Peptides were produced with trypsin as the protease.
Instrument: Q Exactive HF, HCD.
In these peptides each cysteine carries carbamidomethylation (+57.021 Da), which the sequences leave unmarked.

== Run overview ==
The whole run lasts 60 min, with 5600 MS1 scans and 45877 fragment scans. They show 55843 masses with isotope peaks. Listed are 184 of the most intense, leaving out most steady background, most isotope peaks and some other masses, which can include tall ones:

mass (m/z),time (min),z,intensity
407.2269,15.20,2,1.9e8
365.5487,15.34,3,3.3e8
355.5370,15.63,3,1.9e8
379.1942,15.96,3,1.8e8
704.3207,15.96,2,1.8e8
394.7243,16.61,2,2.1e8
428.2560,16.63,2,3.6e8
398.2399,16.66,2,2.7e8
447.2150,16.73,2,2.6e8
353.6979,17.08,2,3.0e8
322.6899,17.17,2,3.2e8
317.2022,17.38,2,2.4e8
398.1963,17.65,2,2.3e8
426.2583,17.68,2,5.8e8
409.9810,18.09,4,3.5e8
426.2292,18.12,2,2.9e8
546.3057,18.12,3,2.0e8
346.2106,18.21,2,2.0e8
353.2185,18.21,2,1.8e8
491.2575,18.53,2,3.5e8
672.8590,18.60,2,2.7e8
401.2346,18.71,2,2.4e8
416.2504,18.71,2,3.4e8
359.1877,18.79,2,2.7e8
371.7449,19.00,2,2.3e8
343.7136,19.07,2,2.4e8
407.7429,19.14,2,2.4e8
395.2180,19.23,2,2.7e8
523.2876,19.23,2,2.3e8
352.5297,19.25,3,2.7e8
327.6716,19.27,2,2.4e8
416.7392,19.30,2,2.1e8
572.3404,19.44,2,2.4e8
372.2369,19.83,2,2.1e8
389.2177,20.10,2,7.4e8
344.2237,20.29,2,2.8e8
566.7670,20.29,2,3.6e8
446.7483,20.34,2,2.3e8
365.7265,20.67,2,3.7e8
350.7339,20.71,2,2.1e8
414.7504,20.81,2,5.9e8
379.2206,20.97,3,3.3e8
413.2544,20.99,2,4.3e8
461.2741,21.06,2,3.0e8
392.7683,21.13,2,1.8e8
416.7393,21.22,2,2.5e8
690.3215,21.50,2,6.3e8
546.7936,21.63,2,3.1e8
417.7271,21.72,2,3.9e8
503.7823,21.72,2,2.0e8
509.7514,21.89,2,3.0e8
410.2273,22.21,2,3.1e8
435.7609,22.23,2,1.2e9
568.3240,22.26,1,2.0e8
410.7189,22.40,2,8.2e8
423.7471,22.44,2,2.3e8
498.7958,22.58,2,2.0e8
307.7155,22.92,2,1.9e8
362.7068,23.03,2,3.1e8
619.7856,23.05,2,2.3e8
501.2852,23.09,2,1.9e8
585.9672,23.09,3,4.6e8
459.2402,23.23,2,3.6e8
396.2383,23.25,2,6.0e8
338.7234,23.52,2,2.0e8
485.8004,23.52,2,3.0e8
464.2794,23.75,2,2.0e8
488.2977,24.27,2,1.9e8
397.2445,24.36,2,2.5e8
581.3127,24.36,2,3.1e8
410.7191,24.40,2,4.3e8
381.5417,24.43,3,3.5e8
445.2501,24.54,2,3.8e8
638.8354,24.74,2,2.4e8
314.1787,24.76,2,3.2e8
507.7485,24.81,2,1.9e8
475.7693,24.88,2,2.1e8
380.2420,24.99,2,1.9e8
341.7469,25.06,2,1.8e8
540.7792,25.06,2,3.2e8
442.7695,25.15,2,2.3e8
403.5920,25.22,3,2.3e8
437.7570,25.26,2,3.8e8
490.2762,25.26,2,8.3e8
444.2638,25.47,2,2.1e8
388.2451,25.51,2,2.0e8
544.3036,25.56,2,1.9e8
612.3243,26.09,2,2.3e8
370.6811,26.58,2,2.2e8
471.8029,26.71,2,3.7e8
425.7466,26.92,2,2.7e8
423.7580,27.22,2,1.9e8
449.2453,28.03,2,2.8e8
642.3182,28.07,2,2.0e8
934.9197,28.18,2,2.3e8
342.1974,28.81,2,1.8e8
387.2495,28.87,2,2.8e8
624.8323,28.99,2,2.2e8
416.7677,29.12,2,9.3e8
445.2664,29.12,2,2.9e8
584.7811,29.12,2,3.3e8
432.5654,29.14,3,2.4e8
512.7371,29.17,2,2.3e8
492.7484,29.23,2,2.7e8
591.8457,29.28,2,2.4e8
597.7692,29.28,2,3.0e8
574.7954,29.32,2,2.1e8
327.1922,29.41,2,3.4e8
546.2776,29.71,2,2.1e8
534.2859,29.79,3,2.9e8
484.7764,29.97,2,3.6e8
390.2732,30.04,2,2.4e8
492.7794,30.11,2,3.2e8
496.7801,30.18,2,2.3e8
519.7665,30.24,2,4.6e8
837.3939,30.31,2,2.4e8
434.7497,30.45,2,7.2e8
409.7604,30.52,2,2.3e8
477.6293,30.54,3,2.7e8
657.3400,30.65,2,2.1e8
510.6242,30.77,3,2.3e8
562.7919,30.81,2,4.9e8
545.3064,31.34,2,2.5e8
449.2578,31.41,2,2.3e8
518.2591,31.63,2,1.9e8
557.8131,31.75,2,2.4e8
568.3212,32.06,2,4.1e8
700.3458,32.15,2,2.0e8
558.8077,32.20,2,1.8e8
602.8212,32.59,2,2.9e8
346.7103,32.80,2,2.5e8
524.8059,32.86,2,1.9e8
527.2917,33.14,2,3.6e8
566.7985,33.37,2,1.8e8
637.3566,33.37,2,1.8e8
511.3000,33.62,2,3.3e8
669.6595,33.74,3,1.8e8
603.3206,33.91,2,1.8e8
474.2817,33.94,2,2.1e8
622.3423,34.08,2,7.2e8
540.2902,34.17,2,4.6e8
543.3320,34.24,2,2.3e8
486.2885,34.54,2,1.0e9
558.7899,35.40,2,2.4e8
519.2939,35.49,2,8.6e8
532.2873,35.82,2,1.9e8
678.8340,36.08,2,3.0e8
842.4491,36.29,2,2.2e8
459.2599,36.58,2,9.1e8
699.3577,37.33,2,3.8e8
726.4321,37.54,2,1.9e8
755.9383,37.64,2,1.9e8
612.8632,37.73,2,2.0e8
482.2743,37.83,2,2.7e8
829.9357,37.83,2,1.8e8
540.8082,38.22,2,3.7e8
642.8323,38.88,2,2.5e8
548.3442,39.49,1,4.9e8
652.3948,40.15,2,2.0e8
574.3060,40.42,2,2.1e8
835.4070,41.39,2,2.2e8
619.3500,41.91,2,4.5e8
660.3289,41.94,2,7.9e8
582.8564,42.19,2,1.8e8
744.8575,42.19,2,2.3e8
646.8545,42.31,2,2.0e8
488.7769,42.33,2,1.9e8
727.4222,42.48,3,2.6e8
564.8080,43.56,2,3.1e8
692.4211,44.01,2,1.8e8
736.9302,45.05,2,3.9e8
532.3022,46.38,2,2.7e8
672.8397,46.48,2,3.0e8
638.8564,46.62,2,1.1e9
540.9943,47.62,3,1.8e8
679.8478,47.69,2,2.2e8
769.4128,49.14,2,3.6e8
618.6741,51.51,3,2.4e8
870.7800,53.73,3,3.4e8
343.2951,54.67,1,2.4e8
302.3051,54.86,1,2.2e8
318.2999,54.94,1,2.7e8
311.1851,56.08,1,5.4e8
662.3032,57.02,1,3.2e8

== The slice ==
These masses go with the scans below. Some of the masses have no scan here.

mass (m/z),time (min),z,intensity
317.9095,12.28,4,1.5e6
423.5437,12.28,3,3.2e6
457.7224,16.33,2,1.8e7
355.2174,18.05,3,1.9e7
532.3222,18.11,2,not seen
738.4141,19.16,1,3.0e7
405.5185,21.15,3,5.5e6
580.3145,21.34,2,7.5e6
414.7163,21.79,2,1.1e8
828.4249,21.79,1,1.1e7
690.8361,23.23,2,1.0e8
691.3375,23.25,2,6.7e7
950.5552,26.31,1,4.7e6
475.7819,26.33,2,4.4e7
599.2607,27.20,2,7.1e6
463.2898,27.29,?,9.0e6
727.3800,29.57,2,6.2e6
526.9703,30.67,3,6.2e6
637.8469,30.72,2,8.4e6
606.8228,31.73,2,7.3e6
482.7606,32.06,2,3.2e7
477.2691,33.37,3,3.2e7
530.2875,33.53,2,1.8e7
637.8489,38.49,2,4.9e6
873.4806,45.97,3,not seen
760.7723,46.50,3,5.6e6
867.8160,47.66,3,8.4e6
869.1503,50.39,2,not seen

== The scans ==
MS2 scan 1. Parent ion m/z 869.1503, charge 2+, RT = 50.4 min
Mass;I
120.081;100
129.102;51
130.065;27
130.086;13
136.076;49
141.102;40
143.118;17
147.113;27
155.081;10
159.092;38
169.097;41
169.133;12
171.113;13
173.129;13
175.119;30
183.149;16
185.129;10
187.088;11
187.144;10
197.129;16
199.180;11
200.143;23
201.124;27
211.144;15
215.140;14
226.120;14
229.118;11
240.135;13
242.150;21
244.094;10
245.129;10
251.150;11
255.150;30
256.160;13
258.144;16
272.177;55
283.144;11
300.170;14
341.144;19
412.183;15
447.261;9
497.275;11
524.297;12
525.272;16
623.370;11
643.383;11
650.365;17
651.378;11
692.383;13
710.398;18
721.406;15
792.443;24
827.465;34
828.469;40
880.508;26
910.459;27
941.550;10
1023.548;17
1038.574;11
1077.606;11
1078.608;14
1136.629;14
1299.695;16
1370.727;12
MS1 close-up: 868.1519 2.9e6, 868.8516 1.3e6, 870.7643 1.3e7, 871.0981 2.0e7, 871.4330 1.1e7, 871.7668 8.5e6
Likeliest peptide: unidentified

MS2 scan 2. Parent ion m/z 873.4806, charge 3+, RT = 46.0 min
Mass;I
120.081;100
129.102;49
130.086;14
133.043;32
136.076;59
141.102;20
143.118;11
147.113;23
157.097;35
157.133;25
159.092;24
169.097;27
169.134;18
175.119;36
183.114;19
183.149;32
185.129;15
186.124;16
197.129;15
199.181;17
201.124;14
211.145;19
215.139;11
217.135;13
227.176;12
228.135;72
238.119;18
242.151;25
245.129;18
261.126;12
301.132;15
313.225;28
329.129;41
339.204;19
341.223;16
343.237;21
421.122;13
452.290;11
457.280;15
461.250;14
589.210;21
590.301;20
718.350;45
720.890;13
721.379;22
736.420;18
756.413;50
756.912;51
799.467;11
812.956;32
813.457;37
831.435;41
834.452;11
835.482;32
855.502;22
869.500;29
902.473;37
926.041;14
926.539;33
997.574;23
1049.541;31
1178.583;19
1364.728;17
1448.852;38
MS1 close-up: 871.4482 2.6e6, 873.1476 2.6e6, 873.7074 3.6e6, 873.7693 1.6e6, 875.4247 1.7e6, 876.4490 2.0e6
Likeliest peptide: VGALLM(+15.99)IDMAHPAGLIAAGLLDNPVK as its M+2 isotope (90%)
Fragment annotation: b3 at 228.135; a2 at 129.102; y15 at 1448.852; b2 at 157.097; y9 at 926.539; a4 at 313.225; int(GAL) at 242.151; y10 at 997.574; y1 at 147.113; y8 at 855.502; y3 at 343.237; int(PAGL) at 339.204; b4 at 341.223; y4 at 457.280; y1-NH3 at 130.086; int(PAGLI) at 452.290

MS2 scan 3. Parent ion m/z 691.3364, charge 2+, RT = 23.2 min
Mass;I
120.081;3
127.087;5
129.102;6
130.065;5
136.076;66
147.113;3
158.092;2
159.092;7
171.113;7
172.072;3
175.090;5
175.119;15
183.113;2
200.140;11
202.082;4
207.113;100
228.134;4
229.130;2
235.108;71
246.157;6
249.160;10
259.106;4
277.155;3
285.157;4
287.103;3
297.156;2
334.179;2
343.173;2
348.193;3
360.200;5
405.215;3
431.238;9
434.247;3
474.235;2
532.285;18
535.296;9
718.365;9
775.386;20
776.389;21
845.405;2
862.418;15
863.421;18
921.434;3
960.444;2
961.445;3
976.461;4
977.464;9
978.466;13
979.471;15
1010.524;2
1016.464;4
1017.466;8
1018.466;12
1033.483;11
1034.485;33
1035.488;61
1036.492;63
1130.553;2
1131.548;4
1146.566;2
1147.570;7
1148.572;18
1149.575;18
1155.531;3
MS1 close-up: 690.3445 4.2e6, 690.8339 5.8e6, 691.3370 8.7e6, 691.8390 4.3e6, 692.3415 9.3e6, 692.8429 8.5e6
Likeliest peptide: AYIGNSGWTANAR as its M+1 isotope (99%)
Fragment annotation: a2 at 207.113; b2 at 235.108; Y immonium at 136.076; y10 iso1 at 1034.485; y7 iso1 at 776.389; y7 at 775.386; y8 iso1 at 863.421; y5 at 532.285; y1 at 175.119; y8 at 862.418; y10 at 1033.483; int(YI-CO) at 249.160; y4 at 431.238; y6 at 718.365; y9 iso1 at 977.464; y10-NH3 iso1 at 1017.466; y11 iso1 at 1147.570; int(IG) at 171.113; W immonium at 159.092; y2 at 246.157; y3 at 360.200; int(IGN) at 285.157; int(NS) at 202.082; y9 at 976.461; int(GNS) at 259.106; y10-NH3 at 1016.464; b3 at 348.193; b4 at 405.215; int(YI) at 277.155; int(GN) at 172.072; y1-NH3 at 158.092; int(YIG) at 334.179; y3-NH3 at 343.173; y11 at 1146.566; y2-NH3 at 229.130

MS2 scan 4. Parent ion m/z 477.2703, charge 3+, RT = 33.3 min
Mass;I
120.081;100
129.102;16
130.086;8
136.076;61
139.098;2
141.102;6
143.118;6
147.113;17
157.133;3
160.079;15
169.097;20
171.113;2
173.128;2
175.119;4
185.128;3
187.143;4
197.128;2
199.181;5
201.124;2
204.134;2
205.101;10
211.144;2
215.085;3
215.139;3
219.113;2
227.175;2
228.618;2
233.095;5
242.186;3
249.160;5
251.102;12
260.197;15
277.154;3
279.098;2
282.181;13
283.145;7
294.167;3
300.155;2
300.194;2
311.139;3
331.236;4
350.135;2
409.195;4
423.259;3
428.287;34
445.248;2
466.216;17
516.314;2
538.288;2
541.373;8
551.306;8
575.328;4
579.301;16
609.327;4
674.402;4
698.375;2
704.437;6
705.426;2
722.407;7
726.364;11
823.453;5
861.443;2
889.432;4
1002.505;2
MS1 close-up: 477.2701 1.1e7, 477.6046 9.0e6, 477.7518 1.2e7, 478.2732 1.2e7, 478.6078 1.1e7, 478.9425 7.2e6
Likeliest peptide: RHDGLFYLPALK (70%) or RHDGLFYLPAIK (30%)
I/L variants: identical fragment masses.
Fragment annotation (best match): F immonium at 120.081; Y immonium at 136.076; y4 at 428.287; int(PA) at 169.097; y1 at 147.113; b4 at 466.216; b5 at 579.301; y1-H2O at 129.102; y2 at 260.197; int(LPA) at 282.181; b6 at 726.364; b3(2+) at 205.101; a5 at 551.306; y1-NH3 at 130.086; y5 at 541.373; int(FY-CO) at 283.145; int(PA-CO) at 141.102; y6 at 704.437; int(GL-CO) at 143.118; int(YL-CO) at 249.160; y3 at 331.236; b3 at 409.195; b7 at 889.432; int(FY) at 311.139; int(AL) at 185.128; y2-H2O at 242.186; int(YL) at 277.154; int(AL-CO) at 157.133; b2 at 294.167; a6 at 698.375; a7 at 861.443; int(GL) at 171.113; int(YLPA) at 445.248; int(LP) at 211.144

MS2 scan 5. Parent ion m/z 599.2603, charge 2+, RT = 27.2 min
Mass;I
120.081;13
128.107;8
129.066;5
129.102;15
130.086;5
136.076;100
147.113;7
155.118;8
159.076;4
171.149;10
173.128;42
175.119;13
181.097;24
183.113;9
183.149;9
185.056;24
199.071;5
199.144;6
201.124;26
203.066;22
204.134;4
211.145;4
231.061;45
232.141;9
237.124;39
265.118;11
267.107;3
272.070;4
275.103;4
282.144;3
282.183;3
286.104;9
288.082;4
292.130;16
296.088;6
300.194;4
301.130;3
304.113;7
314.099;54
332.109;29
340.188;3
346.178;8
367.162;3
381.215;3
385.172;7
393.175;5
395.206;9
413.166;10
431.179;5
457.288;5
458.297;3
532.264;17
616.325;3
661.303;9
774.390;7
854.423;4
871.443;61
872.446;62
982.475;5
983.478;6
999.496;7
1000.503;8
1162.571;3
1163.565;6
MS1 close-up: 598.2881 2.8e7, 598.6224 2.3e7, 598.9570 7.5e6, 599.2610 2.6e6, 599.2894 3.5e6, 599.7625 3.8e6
Likeliest peptide: (-17.03)-QCYFHQFGK (90%)
Fragment annotation: Y immonium at 136.076; y1-H2O at 129.102; F immonium at 120.081; y1 at 147.113; y1-NH3 at 130.086; y2 at 204.134; b2 at 272.070; y5 at 616.325
Looks chimeric with: DDTVVTYQPLEHYGR [z=3] - y1 at 175.119; b2 at 231.061; y2 at 232.141; b3 at 332.109; y3 at 395.206; b4 at 431.179; y4 at 532.264; y5 at 661.303; y6 at 774.390; y7 at 871.443; y8 at 999.496; y9 at 1162.571

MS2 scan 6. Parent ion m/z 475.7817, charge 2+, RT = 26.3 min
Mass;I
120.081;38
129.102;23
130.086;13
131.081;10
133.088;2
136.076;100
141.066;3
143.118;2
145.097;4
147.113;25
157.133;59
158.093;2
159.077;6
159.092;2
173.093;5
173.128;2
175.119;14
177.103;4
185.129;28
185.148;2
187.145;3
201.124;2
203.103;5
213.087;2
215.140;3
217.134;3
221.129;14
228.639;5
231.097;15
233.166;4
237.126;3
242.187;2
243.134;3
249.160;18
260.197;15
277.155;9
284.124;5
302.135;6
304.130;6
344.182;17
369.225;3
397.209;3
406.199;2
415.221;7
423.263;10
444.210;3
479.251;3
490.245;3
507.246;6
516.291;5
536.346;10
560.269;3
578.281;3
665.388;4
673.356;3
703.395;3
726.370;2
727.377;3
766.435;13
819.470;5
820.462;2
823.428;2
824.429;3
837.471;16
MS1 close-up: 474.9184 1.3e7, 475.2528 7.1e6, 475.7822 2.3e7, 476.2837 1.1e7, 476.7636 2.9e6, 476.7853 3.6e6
Likeliest peptide: IATELYLK (99%)
Fragment annotation: Y immonium at 136.076; a2 at 157.133; b2 at 185.129; y1 at 147.113; y1-H2O at 129.102; int(LY-CO) at 249.160; int(TEL) at 344.182; y7 at 837.471; y2 at 260.197; int(TE) at 231.097; y6 at 766.435; y1-NH3 at 130.086; y4 at 536.346; y3 at 423.263; int(LY) at 277.155; b4 at 415.221; int(TELY) at 507.246; int(ATE) at 302.135; int(ATE-H2O) at 284.124; int(AT) at 173.093; int(TE-CO) at 203.103; int(AT-CO) at 145.097; y5 at 665.388; b4-H2O at 397.209; int(EL-CO) at 215.140; b6-H2O at 673.356; int(EL) at 243.134; int(ELY) at 406.199; y2-H2O at 242.187; int(TE-H2O) at 213.087

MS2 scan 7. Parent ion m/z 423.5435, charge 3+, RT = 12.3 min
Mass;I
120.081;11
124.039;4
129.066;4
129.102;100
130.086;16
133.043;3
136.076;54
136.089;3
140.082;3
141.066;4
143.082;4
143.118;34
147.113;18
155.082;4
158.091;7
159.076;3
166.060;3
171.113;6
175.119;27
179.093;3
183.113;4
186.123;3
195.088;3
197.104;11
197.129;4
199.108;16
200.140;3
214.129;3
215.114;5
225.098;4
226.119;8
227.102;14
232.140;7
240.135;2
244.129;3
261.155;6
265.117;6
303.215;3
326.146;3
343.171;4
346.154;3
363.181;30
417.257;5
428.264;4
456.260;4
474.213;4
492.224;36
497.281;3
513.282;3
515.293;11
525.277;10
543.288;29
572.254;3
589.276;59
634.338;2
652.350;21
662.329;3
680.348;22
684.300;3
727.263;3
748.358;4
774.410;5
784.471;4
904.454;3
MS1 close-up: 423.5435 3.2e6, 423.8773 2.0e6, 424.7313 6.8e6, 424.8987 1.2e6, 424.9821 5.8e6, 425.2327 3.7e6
Likeliest peptide: GRELSHPEMGR (99%)
Fragment annotation: y5 at 589.276; y4 at 492.224; y3 at 363.181; b5 at 543.288; y1 at 175.119; b6 at 680.348; a6 at 652.350; b2-NH3 at 197.104; a5 at 515.293; b5-H2O at 525.277; y2 at 232.140; y1-NH3 at 158.091; y2-NH3 at 215.114; b4 at 456.260; y4-H2O at 474.213; a4 at 428.264; b3 at 343.171; y5-NH3 at 572.254; b2 at 214.129; y3-NH3 at 346.154; b3-NH3 at 326.146

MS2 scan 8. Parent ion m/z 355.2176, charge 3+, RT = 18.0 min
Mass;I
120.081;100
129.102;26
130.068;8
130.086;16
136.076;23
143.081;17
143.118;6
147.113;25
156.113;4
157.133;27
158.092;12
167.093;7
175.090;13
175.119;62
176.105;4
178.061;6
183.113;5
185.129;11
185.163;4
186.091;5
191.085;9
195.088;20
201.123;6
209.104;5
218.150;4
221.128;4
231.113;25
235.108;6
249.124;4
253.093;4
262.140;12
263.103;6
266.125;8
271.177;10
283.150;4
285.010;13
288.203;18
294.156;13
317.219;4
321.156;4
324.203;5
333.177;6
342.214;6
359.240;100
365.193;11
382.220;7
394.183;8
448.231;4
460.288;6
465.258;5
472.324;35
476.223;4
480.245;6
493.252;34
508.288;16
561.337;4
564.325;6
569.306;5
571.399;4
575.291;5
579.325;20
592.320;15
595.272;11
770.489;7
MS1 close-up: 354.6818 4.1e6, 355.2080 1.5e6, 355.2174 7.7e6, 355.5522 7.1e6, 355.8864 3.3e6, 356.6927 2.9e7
Likeliest peptide: VGHAQVIAIR (75%) or VGHAQVIALR (20%)
I/L variants: identical fragment masses.
Fragment annotation (best match): y3 at 359.240; y1 at 175.119; y4 at 472.324; b5 at 493.252; int(IA-CO) at 157.133; a2 at 129.102; int(GH) at 195.088; y2 at 288.203; b6 at 592.320; b3 at 294.156; y1-NH3 at 158.092; int(IA) at 185.129; b4 at 365.193; y2-NH3 at 271.177; int(GHAQ) at 394.183; int(GHA) at 266.125; int(GH-CO) at 167.093; y7 at 770.489; y3-NH3 at 342.214; a6 at 564.325; a5 at 465.258; b6-NH3 at 575.291; int(HA) at 209.104; y5 at 571.399; b5-NH3 at 476.223

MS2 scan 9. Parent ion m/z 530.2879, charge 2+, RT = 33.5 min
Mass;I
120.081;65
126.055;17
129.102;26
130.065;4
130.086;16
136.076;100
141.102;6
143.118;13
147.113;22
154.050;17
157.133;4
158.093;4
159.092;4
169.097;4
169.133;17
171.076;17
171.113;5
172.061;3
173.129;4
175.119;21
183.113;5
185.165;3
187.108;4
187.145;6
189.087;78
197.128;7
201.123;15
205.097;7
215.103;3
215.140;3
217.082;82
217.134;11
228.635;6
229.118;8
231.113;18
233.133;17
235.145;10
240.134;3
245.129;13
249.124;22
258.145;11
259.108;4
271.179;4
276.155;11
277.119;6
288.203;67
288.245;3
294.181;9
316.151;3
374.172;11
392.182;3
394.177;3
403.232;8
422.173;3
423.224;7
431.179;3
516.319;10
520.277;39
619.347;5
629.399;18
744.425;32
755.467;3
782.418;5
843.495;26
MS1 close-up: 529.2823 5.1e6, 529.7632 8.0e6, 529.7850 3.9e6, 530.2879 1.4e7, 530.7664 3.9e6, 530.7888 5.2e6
Likeliest peptide: SEVDLLDIR (99%)
Fragment annotation: b2 at 217.082; a2 at 189.087; y2 at 288.203; y6 at 744.425; y7 at 843.495; y1 at 175.119; y5 at 629.399; y4 at 516.319; y3 at 403.232; y1-NH3 at 158.093; y2-NH3 at 271.179; b4 at 431.179; b3 at 316.151

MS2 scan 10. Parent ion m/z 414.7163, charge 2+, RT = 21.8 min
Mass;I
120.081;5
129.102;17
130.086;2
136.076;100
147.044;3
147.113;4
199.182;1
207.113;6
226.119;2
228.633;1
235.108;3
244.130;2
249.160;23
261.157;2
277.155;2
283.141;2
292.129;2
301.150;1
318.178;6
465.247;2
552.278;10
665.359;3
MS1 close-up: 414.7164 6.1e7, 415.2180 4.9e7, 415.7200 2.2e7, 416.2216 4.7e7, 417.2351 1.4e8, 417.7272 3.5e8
Likeliest peptide: YIGFSNK (90%)
Fragment annotation: Y immonium at 136.076; a2 at 249.160; y1-H2O at 129.102; y5 at 552.278; int(FS-CO) at 207.113; F immonium at 120.081; y1 at 147.113; y6 at 665.359; int(FS) at 235.108; y2 at 261.157; b2 at 277.155; y1-NH3 at 130.086; y2-NH3 at 244.130; int(GFS) at 292.129

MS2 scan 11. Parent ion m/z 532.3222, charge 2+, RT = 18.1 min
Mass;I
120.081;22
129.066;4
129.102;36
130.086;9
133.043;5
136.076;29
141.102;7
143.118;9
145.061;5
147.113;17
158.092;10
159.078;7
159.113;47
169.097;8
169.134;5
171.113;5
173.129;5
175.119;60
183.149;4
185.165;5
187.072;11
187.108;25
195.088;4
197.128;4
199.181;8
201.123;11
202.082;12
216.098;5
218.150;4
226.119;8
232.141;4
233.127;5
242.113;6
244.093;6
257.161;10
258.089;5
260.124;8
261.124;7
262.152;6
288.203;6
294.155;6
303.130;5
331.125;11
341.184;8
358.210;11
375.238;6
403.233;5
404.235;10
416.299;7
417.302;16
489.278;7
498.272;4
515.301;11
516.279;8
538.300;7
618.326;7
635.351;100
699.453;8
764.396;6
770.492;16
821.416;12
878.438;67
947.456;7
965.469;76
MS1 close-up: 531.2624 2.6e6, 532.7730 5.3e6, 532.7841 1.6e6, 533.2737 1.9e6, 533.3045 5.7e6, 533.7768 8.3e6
Likeliest peptide: VGHAQVIAIR (70%) or VGHAQVIALR (20%)
I/L variants: identical fragment masses.
Fragment annotation (best match): y1 at 175.119; a2 at 129.102; y7 at 770.492; y1-NH3 at 158.092; y6 at 699.453; b3 at 294.155; y2 at 288.203
Looks chimeric with: VSGGEPYLSR [z=2] - b2 at 187.108; y2 at 262.152; y3 at 375.238; y4 at 538.300; y5 at 635.351; y6 at 764.396; y7 at 821.416; y8 at 878.438; y9 at 965.469

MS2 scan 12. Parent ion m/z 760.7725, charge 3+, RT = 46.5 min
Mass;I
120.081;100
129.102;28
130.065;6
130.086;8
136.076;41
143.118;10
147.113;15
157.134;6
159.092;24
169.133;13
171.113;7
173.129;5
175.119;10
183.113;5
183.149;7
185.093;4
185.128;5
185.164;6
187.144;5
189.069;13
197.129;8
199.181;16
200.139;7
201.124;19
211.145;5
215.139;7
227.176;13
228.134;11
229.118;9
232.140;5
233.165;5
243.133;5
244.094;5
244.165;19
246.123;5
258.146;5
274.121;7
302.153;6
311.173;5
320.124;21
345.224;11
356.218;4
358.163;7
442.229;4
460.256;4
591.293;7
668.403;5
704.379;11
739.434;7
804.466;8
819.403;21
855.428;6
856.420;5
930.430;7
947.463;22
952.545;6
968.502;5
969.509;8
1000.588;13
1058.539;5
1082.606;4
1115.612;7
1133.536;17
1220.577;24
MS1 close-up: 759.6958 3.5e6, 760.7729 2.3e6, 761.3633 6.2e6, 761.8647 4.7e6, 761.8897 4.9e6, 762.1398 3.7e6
Likeliest peptide: LLEAQLAVGGIVDPVNSVFLPK as its M+1 isotope (90%)
Fragment annotation: F immonium at 120.081; y1-H2O at 129.102; y2 at 244.165; a2 at 199.181; y1 at 147.113; b2 at 227.176; y9 at 1000.588; int(AVG) at 228.134; y7 at 804.466; y1-NH3 at 130.086; b7 at 739.434; y10 at 1115.612; b10 at 952.545; int(PVN) at 311.173; b6 at 668.403; b3 at 356.218; int(LEAQ) at 442.229

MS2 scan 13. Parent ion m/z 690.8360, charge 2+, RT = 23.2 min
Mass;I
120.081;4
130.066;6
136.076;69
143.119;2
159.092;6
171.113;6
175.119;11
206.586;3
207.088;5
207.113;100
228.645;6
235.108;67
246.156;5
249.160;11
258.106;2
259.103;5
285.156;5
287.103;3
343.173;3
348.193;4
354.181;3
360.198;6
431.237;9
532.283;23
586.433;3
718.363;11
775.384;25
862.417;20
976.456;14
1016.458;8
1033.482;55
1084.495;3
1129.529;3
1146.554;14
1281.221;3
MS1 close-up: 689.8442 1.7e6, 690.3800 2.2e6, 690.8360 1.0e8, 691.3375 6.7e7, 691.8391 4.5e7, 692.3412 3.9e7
Likeliest peptide: AYIGNSGWTANAR (99%)
Fragment annotation: a2 at 207.113; Y immonium at 136.076; b2 at 235.108; y10 at 1033.482; y7 at 775.384; y5 at 532.283; y8 at 862.417; y11 at 1146.554; y9 at 976.456; y1 at 175.119; y6 at 718.363; y4 at 431.237; y10-NH3 at 1016.458; W immonium at 159.092; int(IG) at 171.113; y3 at 360.198; y2 at 246.156; int(GNS) at 259.103; int(IGN) at 285.156; b3 at 348.193; y11-NH3 at 1129.529; y3-NH3 at 343.173; int(IG-CO) at 143.119

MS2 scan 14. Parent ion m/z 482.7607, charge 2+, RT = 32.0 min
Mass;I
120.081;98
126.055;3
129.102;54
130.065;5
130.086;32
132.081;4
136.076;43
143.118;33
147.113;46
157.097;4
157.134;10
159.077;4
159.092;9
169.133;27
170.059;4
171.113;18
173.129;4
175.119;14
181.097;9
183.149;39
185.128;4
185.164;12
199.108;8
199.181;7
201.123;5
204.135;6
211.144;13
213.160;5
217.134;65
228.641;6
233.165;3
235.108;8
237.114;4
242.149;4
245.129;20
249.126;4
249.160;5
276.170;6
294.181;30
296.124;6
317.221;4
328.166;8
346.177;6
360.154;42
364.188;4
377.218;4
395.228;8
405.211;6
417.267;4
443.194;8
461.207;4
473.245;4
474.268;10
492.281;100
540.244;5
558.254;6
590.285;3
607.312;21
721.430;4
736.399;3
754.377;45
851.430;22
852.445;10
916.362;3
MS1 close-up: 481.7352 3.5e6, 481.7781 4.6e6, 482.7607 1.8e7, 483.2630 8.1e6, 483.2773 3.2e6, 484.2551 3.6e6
Likeliest peptide: LPFDPTFK (99%)
Fragment annotation: y4 at 492.281; F immonium at 120.081; int(PF-CO) at 217.134; y1-H2O at 129.102; y1 at 147.113; y6 at 754.377; int(PFD) at 360.154; a2 at 183.149; y1-NH3 at 130.086; y2 at 294.181; y7 at 851.430; y5 at 607.312; int(PF) at 245.129; int(PT-CO) at 171.113; b2 at 211.144; y4-H2O at 474.268; int(PT-H2O) at 181.097; int(PTF-H2O) at 328.166; y3 at 395.228; int(PT) at 199.108; int(PFDPT) at 558.254; int(PTF) at 346.177; y2-H2O at 276.170; y3-H2O at 377.218; y5-NH3 at 590.285

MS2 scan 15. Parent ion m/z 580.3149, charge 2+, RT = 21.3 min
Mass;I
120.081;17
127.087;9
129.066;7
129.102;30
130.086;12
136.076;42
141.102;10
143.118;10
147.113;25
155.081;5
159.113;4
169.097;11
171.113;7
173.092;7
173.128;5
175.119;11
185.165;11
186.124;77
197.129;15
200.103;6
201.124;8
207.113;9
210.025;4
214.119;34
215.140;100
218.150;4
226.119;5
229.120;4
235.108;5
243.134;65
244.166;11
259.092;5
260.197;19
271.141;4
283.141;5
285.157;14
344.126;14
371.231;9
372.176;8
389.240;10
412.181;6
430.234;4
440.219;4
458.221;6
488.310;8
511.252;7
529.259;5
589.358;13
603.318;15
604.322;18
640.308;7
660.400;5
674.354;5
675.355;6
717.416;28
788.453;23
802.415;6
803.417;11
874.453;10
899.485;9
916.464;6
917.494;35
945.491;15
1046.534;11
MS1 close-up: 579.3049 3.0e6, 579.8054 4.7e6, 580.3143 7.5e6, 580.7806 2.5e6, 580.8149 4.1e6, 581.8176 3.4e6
Likeliest peptide: LEEAGATVELK (99%)
Fragment annotation: a2 at 215.140; b2 at 243.134; y9 at 917.494; y1-H2O at 129.102; y7 at 717.416; y1 at 147.113; y8 at 788.453; y2 at 260.197; y5 at 589.358; y1-NH3 at 130.086; y10 at 1046.534; y3 at 389.240; y9-H2O at 899.485; y3-H2O at 371.231; b3 at 372.176; int(TV) at 201.124; y4 at 488.310; int(AG) at 129.066; int(AT) at 173.092; int(AGA) at 200.103; int(EE) at 259.092; y6 at 660.400; int(AT-H2O) at 155.081; int(TV-CO) at 173.128; int(VE) at 229.120

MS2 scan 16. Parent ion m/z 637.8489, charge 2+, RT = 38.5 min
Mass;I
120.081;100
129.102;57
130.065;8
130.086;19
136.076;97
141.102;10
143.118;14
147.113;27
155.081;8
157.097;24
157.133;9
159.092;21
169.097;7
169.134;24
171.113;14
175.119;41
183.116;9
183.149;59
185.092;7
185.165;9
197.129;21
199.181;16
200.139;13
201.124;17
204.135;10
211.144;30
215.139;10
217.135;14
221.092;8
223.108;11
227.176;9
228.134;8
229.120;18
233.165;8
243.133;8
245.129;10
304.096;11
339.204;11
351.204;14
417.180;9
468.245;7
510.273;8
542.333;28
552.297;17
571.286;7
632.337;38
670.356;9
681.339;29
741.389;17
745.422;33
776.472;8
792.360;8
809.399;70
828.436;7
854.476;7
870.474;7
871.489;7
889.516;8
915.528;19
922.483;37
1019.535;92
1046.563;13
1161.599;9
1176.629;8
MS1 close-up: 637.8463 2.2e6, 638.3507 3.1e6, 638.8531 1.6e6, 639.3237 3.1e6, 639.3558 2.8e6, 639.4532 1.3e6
Likeliest peptide: VGVPLQEFMVR (99%)
Fragment annotation: F immonium at 120.081; y8 at 1019.535; y6 at 809.399; a2 at 129.102; y1 at 175.119; y7 at 922.483; y5 at 681.339; b2 at 157.097; y4 at 552.297; int(PLQ) at 339.204; y8(2+) at 510.273; b8 at 870.474; int(PLQE) at 468.245

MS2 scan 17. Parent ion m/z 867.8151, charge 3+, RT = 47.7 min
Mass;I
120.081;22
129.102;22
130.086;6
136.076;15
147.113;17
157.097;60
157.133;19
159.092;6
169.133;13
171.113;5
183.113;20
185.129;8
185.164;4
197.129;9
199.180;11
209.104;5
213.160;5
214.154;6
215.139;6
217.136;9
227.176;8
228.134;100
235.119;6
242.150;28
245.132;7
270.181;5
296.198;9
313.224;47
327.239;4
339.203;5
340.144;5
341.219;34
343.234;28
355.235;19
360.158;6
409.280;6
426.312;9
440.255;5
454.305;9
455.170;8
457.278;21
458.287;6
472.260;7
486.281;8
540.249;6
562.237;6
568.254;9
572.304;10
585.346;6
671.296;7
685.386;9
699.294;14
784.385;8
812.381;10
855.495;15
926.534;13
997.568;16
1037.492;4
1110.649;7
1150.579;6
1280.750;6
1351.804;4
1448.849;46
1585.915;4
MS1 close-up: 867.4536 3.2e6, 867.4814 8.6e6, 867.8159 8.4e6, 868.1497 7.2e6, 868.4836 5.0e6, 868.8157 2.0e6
Likeliest peptide: VGALLMIDMAHPAGLIAAGLLDNPVK as its M+1 isotope (98%)
Fragment annotation: b3 at 228.134; b2 at 157.097; a4 at 313.224; y15 at 1448.849; b4 at 341.219; int(GAL) at 242.150; y3 at 343.234; a2 at 129.102; y4 at 457.278; int(AL-CO) at 157.133; int(GALL) at 355.235; y1 at 147.113; y10 at 997.568; y8 at 855.495; y9 at 926.534; int(PV-CO) at 169.133; int(LL-CO) at 199.180; y5 at 572.304; b5 at 454.305; int(PV) at 197.129; int(LM-CO) at 217.136; y6 at 685.386; int(LL) at 227.176; int(AL) at 185.129; int(DMAH) at 455.170; y11 at 1110.649; int(LM) at 245.132; y1-NH3 at 130.086; y13 at 1280.750; b6 at 585.346; int(HP) at 235.119; int(MID) at 360.158; int(GL) at 171.113; int(MAH) at 340.144; int(PAGL) at 339.203; y4-NH3 at 440.255; int(AH) at 209.104; y14 at 1351.804; y16 at 1585.915

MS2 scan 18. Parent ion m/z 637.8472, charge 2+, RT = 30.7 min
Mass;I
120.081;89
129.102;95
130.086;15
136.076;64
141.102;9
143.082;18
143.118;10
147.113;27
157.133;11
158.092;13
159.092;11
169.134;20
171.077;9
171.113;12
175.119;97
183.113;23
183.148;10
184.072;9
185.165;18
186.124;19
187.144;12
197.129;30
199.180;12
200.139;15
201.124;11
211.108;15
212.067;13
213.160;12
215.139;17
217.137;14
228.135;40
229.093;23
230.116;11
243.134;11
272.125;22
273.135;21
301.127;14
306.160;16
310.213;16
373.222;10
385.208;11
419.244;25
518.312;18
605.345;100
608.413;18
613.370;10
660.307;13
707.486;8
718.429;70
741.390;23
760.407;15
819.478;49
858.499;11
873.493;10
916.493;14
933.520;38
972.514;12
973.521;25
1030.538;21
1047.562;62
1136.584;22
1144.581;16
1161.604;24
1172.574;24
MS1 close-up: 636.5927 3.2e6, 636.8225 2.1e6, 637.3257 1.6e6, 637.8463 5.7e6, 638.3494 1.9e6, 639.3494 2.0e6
Likeliest peptide: INNNTISVLMR (99%)
Fragment annotation: y5 at 605.345; y1 at 175.119; y6 at 718.429; y9 at 1047.562; y7 at 819.478; b2 at 228.135; y8 at 933.520; int(TI-H2O) at 197.129; y3 at 419.244; y10 at 1161.604; int(IS-H2O) at 183.113; int(NN) at 229.093; y9-NH3 at 1030.538; y4 at 518.312; int(VL-CO) at 185.165; int(TI) at 215.139; y2 at 306.160; y10-NH3 at 1144.581; b2-NH3 at 211.108; a2 at 200.139; y8-NH3 at 916.493; y1-NH3 at 158.092; int(TI-CO) at 187.144; int(VL) at 213.160; int(IS) at 201.124

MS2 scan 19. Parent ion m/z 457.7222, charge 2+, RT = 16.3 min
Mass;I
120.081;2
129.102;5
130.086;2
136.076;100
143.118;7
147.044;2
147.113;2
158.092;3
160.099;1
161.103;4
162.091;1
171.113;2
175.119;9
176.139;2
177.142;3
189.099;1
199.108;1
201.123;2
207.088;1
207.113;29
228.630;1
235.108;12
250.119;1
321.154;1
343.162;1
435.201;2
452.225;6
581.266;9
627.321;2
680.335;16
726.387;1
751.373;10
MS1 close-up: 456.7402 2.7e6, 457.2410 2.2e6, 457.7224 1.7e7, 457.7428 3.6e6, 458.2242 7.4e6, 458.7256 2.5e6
Likeliest peptide: YAVENYR (99%)
Fragment annotation: Y immonium at 136.076; a2 at 207.113; y5 at 680.335; b2 at 235.108; y6 at 751.373; y4 at 581.266; y1 at 175.119; int(AV-CO) at 143.118; y3 at 452.225; y1-NH3 at 158.092; int(AV) at 171.113; y3-NH3 at 435.201; y2-NH3 at 321.154; int(VEN) at 343.162

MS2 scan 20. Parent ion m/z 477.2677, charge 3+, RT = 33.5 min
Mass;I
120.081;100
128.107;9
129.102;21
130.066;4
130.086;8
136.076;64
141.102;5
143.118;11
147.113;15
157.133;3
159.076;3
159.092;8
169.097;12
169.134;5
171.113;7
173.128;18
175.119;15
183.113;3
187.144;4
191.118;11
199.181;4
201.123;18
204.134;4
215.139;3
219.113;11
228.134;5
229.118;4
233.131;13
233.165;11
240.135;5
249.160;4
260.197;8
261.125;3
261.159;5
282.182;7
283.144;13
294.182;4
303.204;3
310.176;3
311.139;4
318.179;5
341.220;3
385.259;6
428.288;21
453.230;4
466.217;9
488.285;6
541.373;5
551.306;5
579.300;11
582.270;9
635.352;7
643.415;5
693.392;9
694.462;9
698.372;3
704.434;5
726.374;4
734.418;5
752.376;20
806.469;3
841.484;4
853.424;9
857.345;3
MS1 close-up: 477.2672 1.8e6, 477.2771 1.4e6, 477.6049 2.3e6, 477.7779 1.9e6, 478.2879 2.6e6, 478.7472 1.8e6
Likeliest peptide: RHDGLFYLPALK (70%) or RHDGLFYLPAIK (30%)
I/L variants: identical fragment masses.
Fragment annotation (best match): F immonium at 120.081; Y immonium at 136.076; y4 at 428.288; y1-H2O at 129.102; y1 at 147.113; b5 at 579.300; b4 at 466.217; y1-NH3 at 130.086; y2 at 260.197; int(LPA) at 282.182; a5 at 551.306; y6 at 704.434; y5 at 541.373; b6 at 726.374; a6 at 698.372
Looks chimeric with: FAVFGLGNK [z=2] - b2 at 219.113; b3 at 318.179; y5 at 488.285; b6 at 635.352; y7 at 734.418

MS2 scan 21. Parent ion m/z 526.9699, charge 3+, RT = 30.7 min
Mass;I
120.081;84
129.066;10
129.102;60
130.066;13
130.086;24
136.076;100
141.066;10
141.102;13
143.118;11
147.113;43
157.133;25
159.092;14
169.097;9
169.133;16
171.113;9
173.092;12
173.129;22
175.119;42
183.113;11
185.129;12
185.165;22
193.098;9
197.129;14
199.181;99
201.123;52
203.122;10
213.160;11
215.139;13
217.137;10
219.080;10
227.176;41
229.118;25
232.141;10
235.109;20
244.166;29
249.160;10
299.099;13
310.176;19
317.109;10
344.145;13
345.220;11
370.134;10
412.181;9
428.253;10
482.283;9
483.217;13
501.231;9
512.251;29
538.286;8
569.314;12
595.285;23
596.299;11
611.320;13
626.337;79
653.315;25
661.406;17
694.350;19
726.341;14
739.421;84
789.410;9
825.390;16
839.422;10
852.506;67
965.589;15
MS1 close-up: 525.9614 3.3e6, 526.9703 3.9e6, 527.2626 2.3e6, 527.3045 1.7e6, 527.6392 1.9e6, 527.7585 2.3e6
Likeliest peptide: ILADGGSIIIGSHLGR (99%)
Fragment annotation: a2 at 199.181; y7 at 739.421; y6 at 626.337; y8 at 852.506; y1 at 175.119; b2 at 227.176; y9 at 965.589; y5 at 569.314; y3 at 345.220; b7-H2O at 596.299; y2 at 232.141; int(DGGS) at 317.109; y4 at 482.283

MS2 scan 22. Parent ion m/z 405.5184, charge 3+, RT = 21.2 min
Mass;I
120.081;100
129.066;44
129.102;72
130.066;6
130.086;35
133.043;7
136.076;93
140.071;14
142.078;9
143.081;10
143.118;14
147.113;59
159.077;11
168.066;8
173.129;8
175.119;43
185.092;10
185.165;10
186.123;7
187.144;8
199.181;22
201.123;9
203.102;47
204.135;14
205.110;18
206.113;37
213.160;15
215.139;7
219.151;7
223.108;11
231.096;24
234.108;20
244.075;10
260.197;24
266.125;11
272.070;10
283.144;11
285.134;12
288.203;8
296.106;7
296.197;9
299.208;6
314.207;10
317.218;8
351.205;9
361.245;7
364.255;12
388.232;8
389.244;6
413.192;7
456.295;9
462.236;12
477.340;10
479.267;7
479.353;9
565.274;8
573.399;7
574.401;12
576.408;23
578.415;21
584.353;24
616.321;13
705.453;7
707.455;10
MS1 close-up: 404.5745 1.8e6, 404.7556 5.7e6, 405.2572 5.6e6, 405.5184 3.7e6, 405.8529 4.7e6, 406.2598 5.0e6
Relative to scan 5, this peptide measures about 17.03 Da heavier. Recurring here: that scan's y1, y2 and y5.
Likeliest peptide: QCYFHQFGK (99%)
Fragment annotation: F immonium at 120.081; Y immonium at 136.076; y1-H2O at 129.102; y1 at 147.113; y1-NH3 at 130.086; y2 at 204.135; y5 at 616.321; y4-NH3 at 462.236; b2-NH3 at 272.070; y3 at 351.205; int(FHQ) at 413.192; y4 at 479.267; C(cam) immonium at 133.043; y2-H2O at 186.123

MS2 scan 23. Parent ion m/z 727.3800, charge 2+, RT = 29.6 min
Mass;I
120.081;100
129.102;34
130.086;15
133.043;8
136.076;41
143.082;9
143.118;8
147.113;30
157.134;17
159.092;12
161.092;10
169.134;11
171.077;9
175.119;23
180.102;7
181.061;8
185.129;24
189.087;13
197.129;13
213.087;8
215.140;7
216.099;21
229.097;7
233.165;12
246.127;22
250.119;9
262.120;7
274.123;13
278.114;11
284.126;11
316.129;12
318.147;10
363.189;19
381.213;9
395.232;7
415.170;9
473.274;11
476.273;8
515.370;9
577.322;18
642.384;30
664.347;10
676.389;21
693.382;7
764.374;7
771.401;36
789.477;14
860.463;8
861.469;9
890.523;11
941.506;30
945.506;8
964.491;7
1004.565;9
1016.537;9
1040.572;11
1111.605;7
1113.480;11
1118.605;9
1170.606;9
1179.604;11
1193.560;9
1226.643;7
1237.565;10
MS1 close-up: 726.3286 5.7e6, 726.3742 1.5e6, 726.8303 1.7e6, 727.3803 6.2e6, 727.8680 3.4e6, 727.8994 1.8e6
Likeliest peptide: STFNNTIVTITDK (99%)
Fragment annotation: F immonium at 120.081; y1-H2O at 129.102; y1 at 147.113; y6 at 676.389; y3 at 363.189; y5 at 577.322; y1-NH3 at 130.086; y7 at 789.477; b2 at 189.087; y8 at 890.523; a2 at 161.092; b3-H2O at 318.147; y10 at 1118.605; b2-H2O at 171.077; y9 at 1004.565; y4 at 476.273

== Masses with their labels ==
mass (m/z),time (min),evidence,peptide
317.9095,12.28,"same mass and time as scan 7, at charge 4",GRELSHPEMGR
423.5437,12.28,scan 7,GRELSHPEMGR
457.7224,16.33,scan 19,YAVENYR
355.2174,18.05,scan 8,VGHAQVIAIR (I or L uncertain)
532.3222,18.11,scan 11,VGHAQVIAIR (I or L uncertain)
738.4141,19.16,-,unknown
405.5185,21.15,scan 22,QCYFHQFGK
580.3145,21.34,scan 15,LEEAGATVELK
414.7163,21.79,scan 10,YIGFSNK
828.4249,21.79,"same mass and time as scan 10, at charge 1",YIGFSNK
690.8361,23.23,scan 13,AYIGNSGWTANAR
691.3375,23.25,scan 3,AYIGNSGWTANAR as its M+1 isotope
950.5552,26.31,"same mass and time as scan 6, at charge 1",IATELYLK
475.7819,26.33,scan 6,IATELYLK
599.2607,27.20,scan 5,(-17.03)-QCYFHQFGK
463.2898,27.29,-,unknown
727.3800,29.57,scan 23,STFNNTIVTITDK
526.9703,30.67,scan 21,ILADGGSIIIGSHLGR
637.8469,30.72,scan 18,INNNTISVLMR
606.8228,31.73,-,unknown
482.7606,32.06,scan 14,LPFDPTFK
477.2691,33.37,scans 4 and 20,RHDGLFYLPALK (I or L uncertain)
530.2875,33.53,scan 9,SEVDLLDIR
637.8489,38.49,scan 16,VGVPLQEFMVR
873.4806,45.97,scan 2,VGALLM(+15.99)IDMAHPAGLIAAGLLDNPVK as its M+2 isotope
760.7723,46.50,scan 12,LLEAQLAVGGIVDPVNSVFLPK as its M+1 isotope
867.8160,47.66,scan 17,VGALLMIDMAHPAGLIAAGLLDNPVK as its M+1 isotope
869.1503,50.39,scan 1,unknown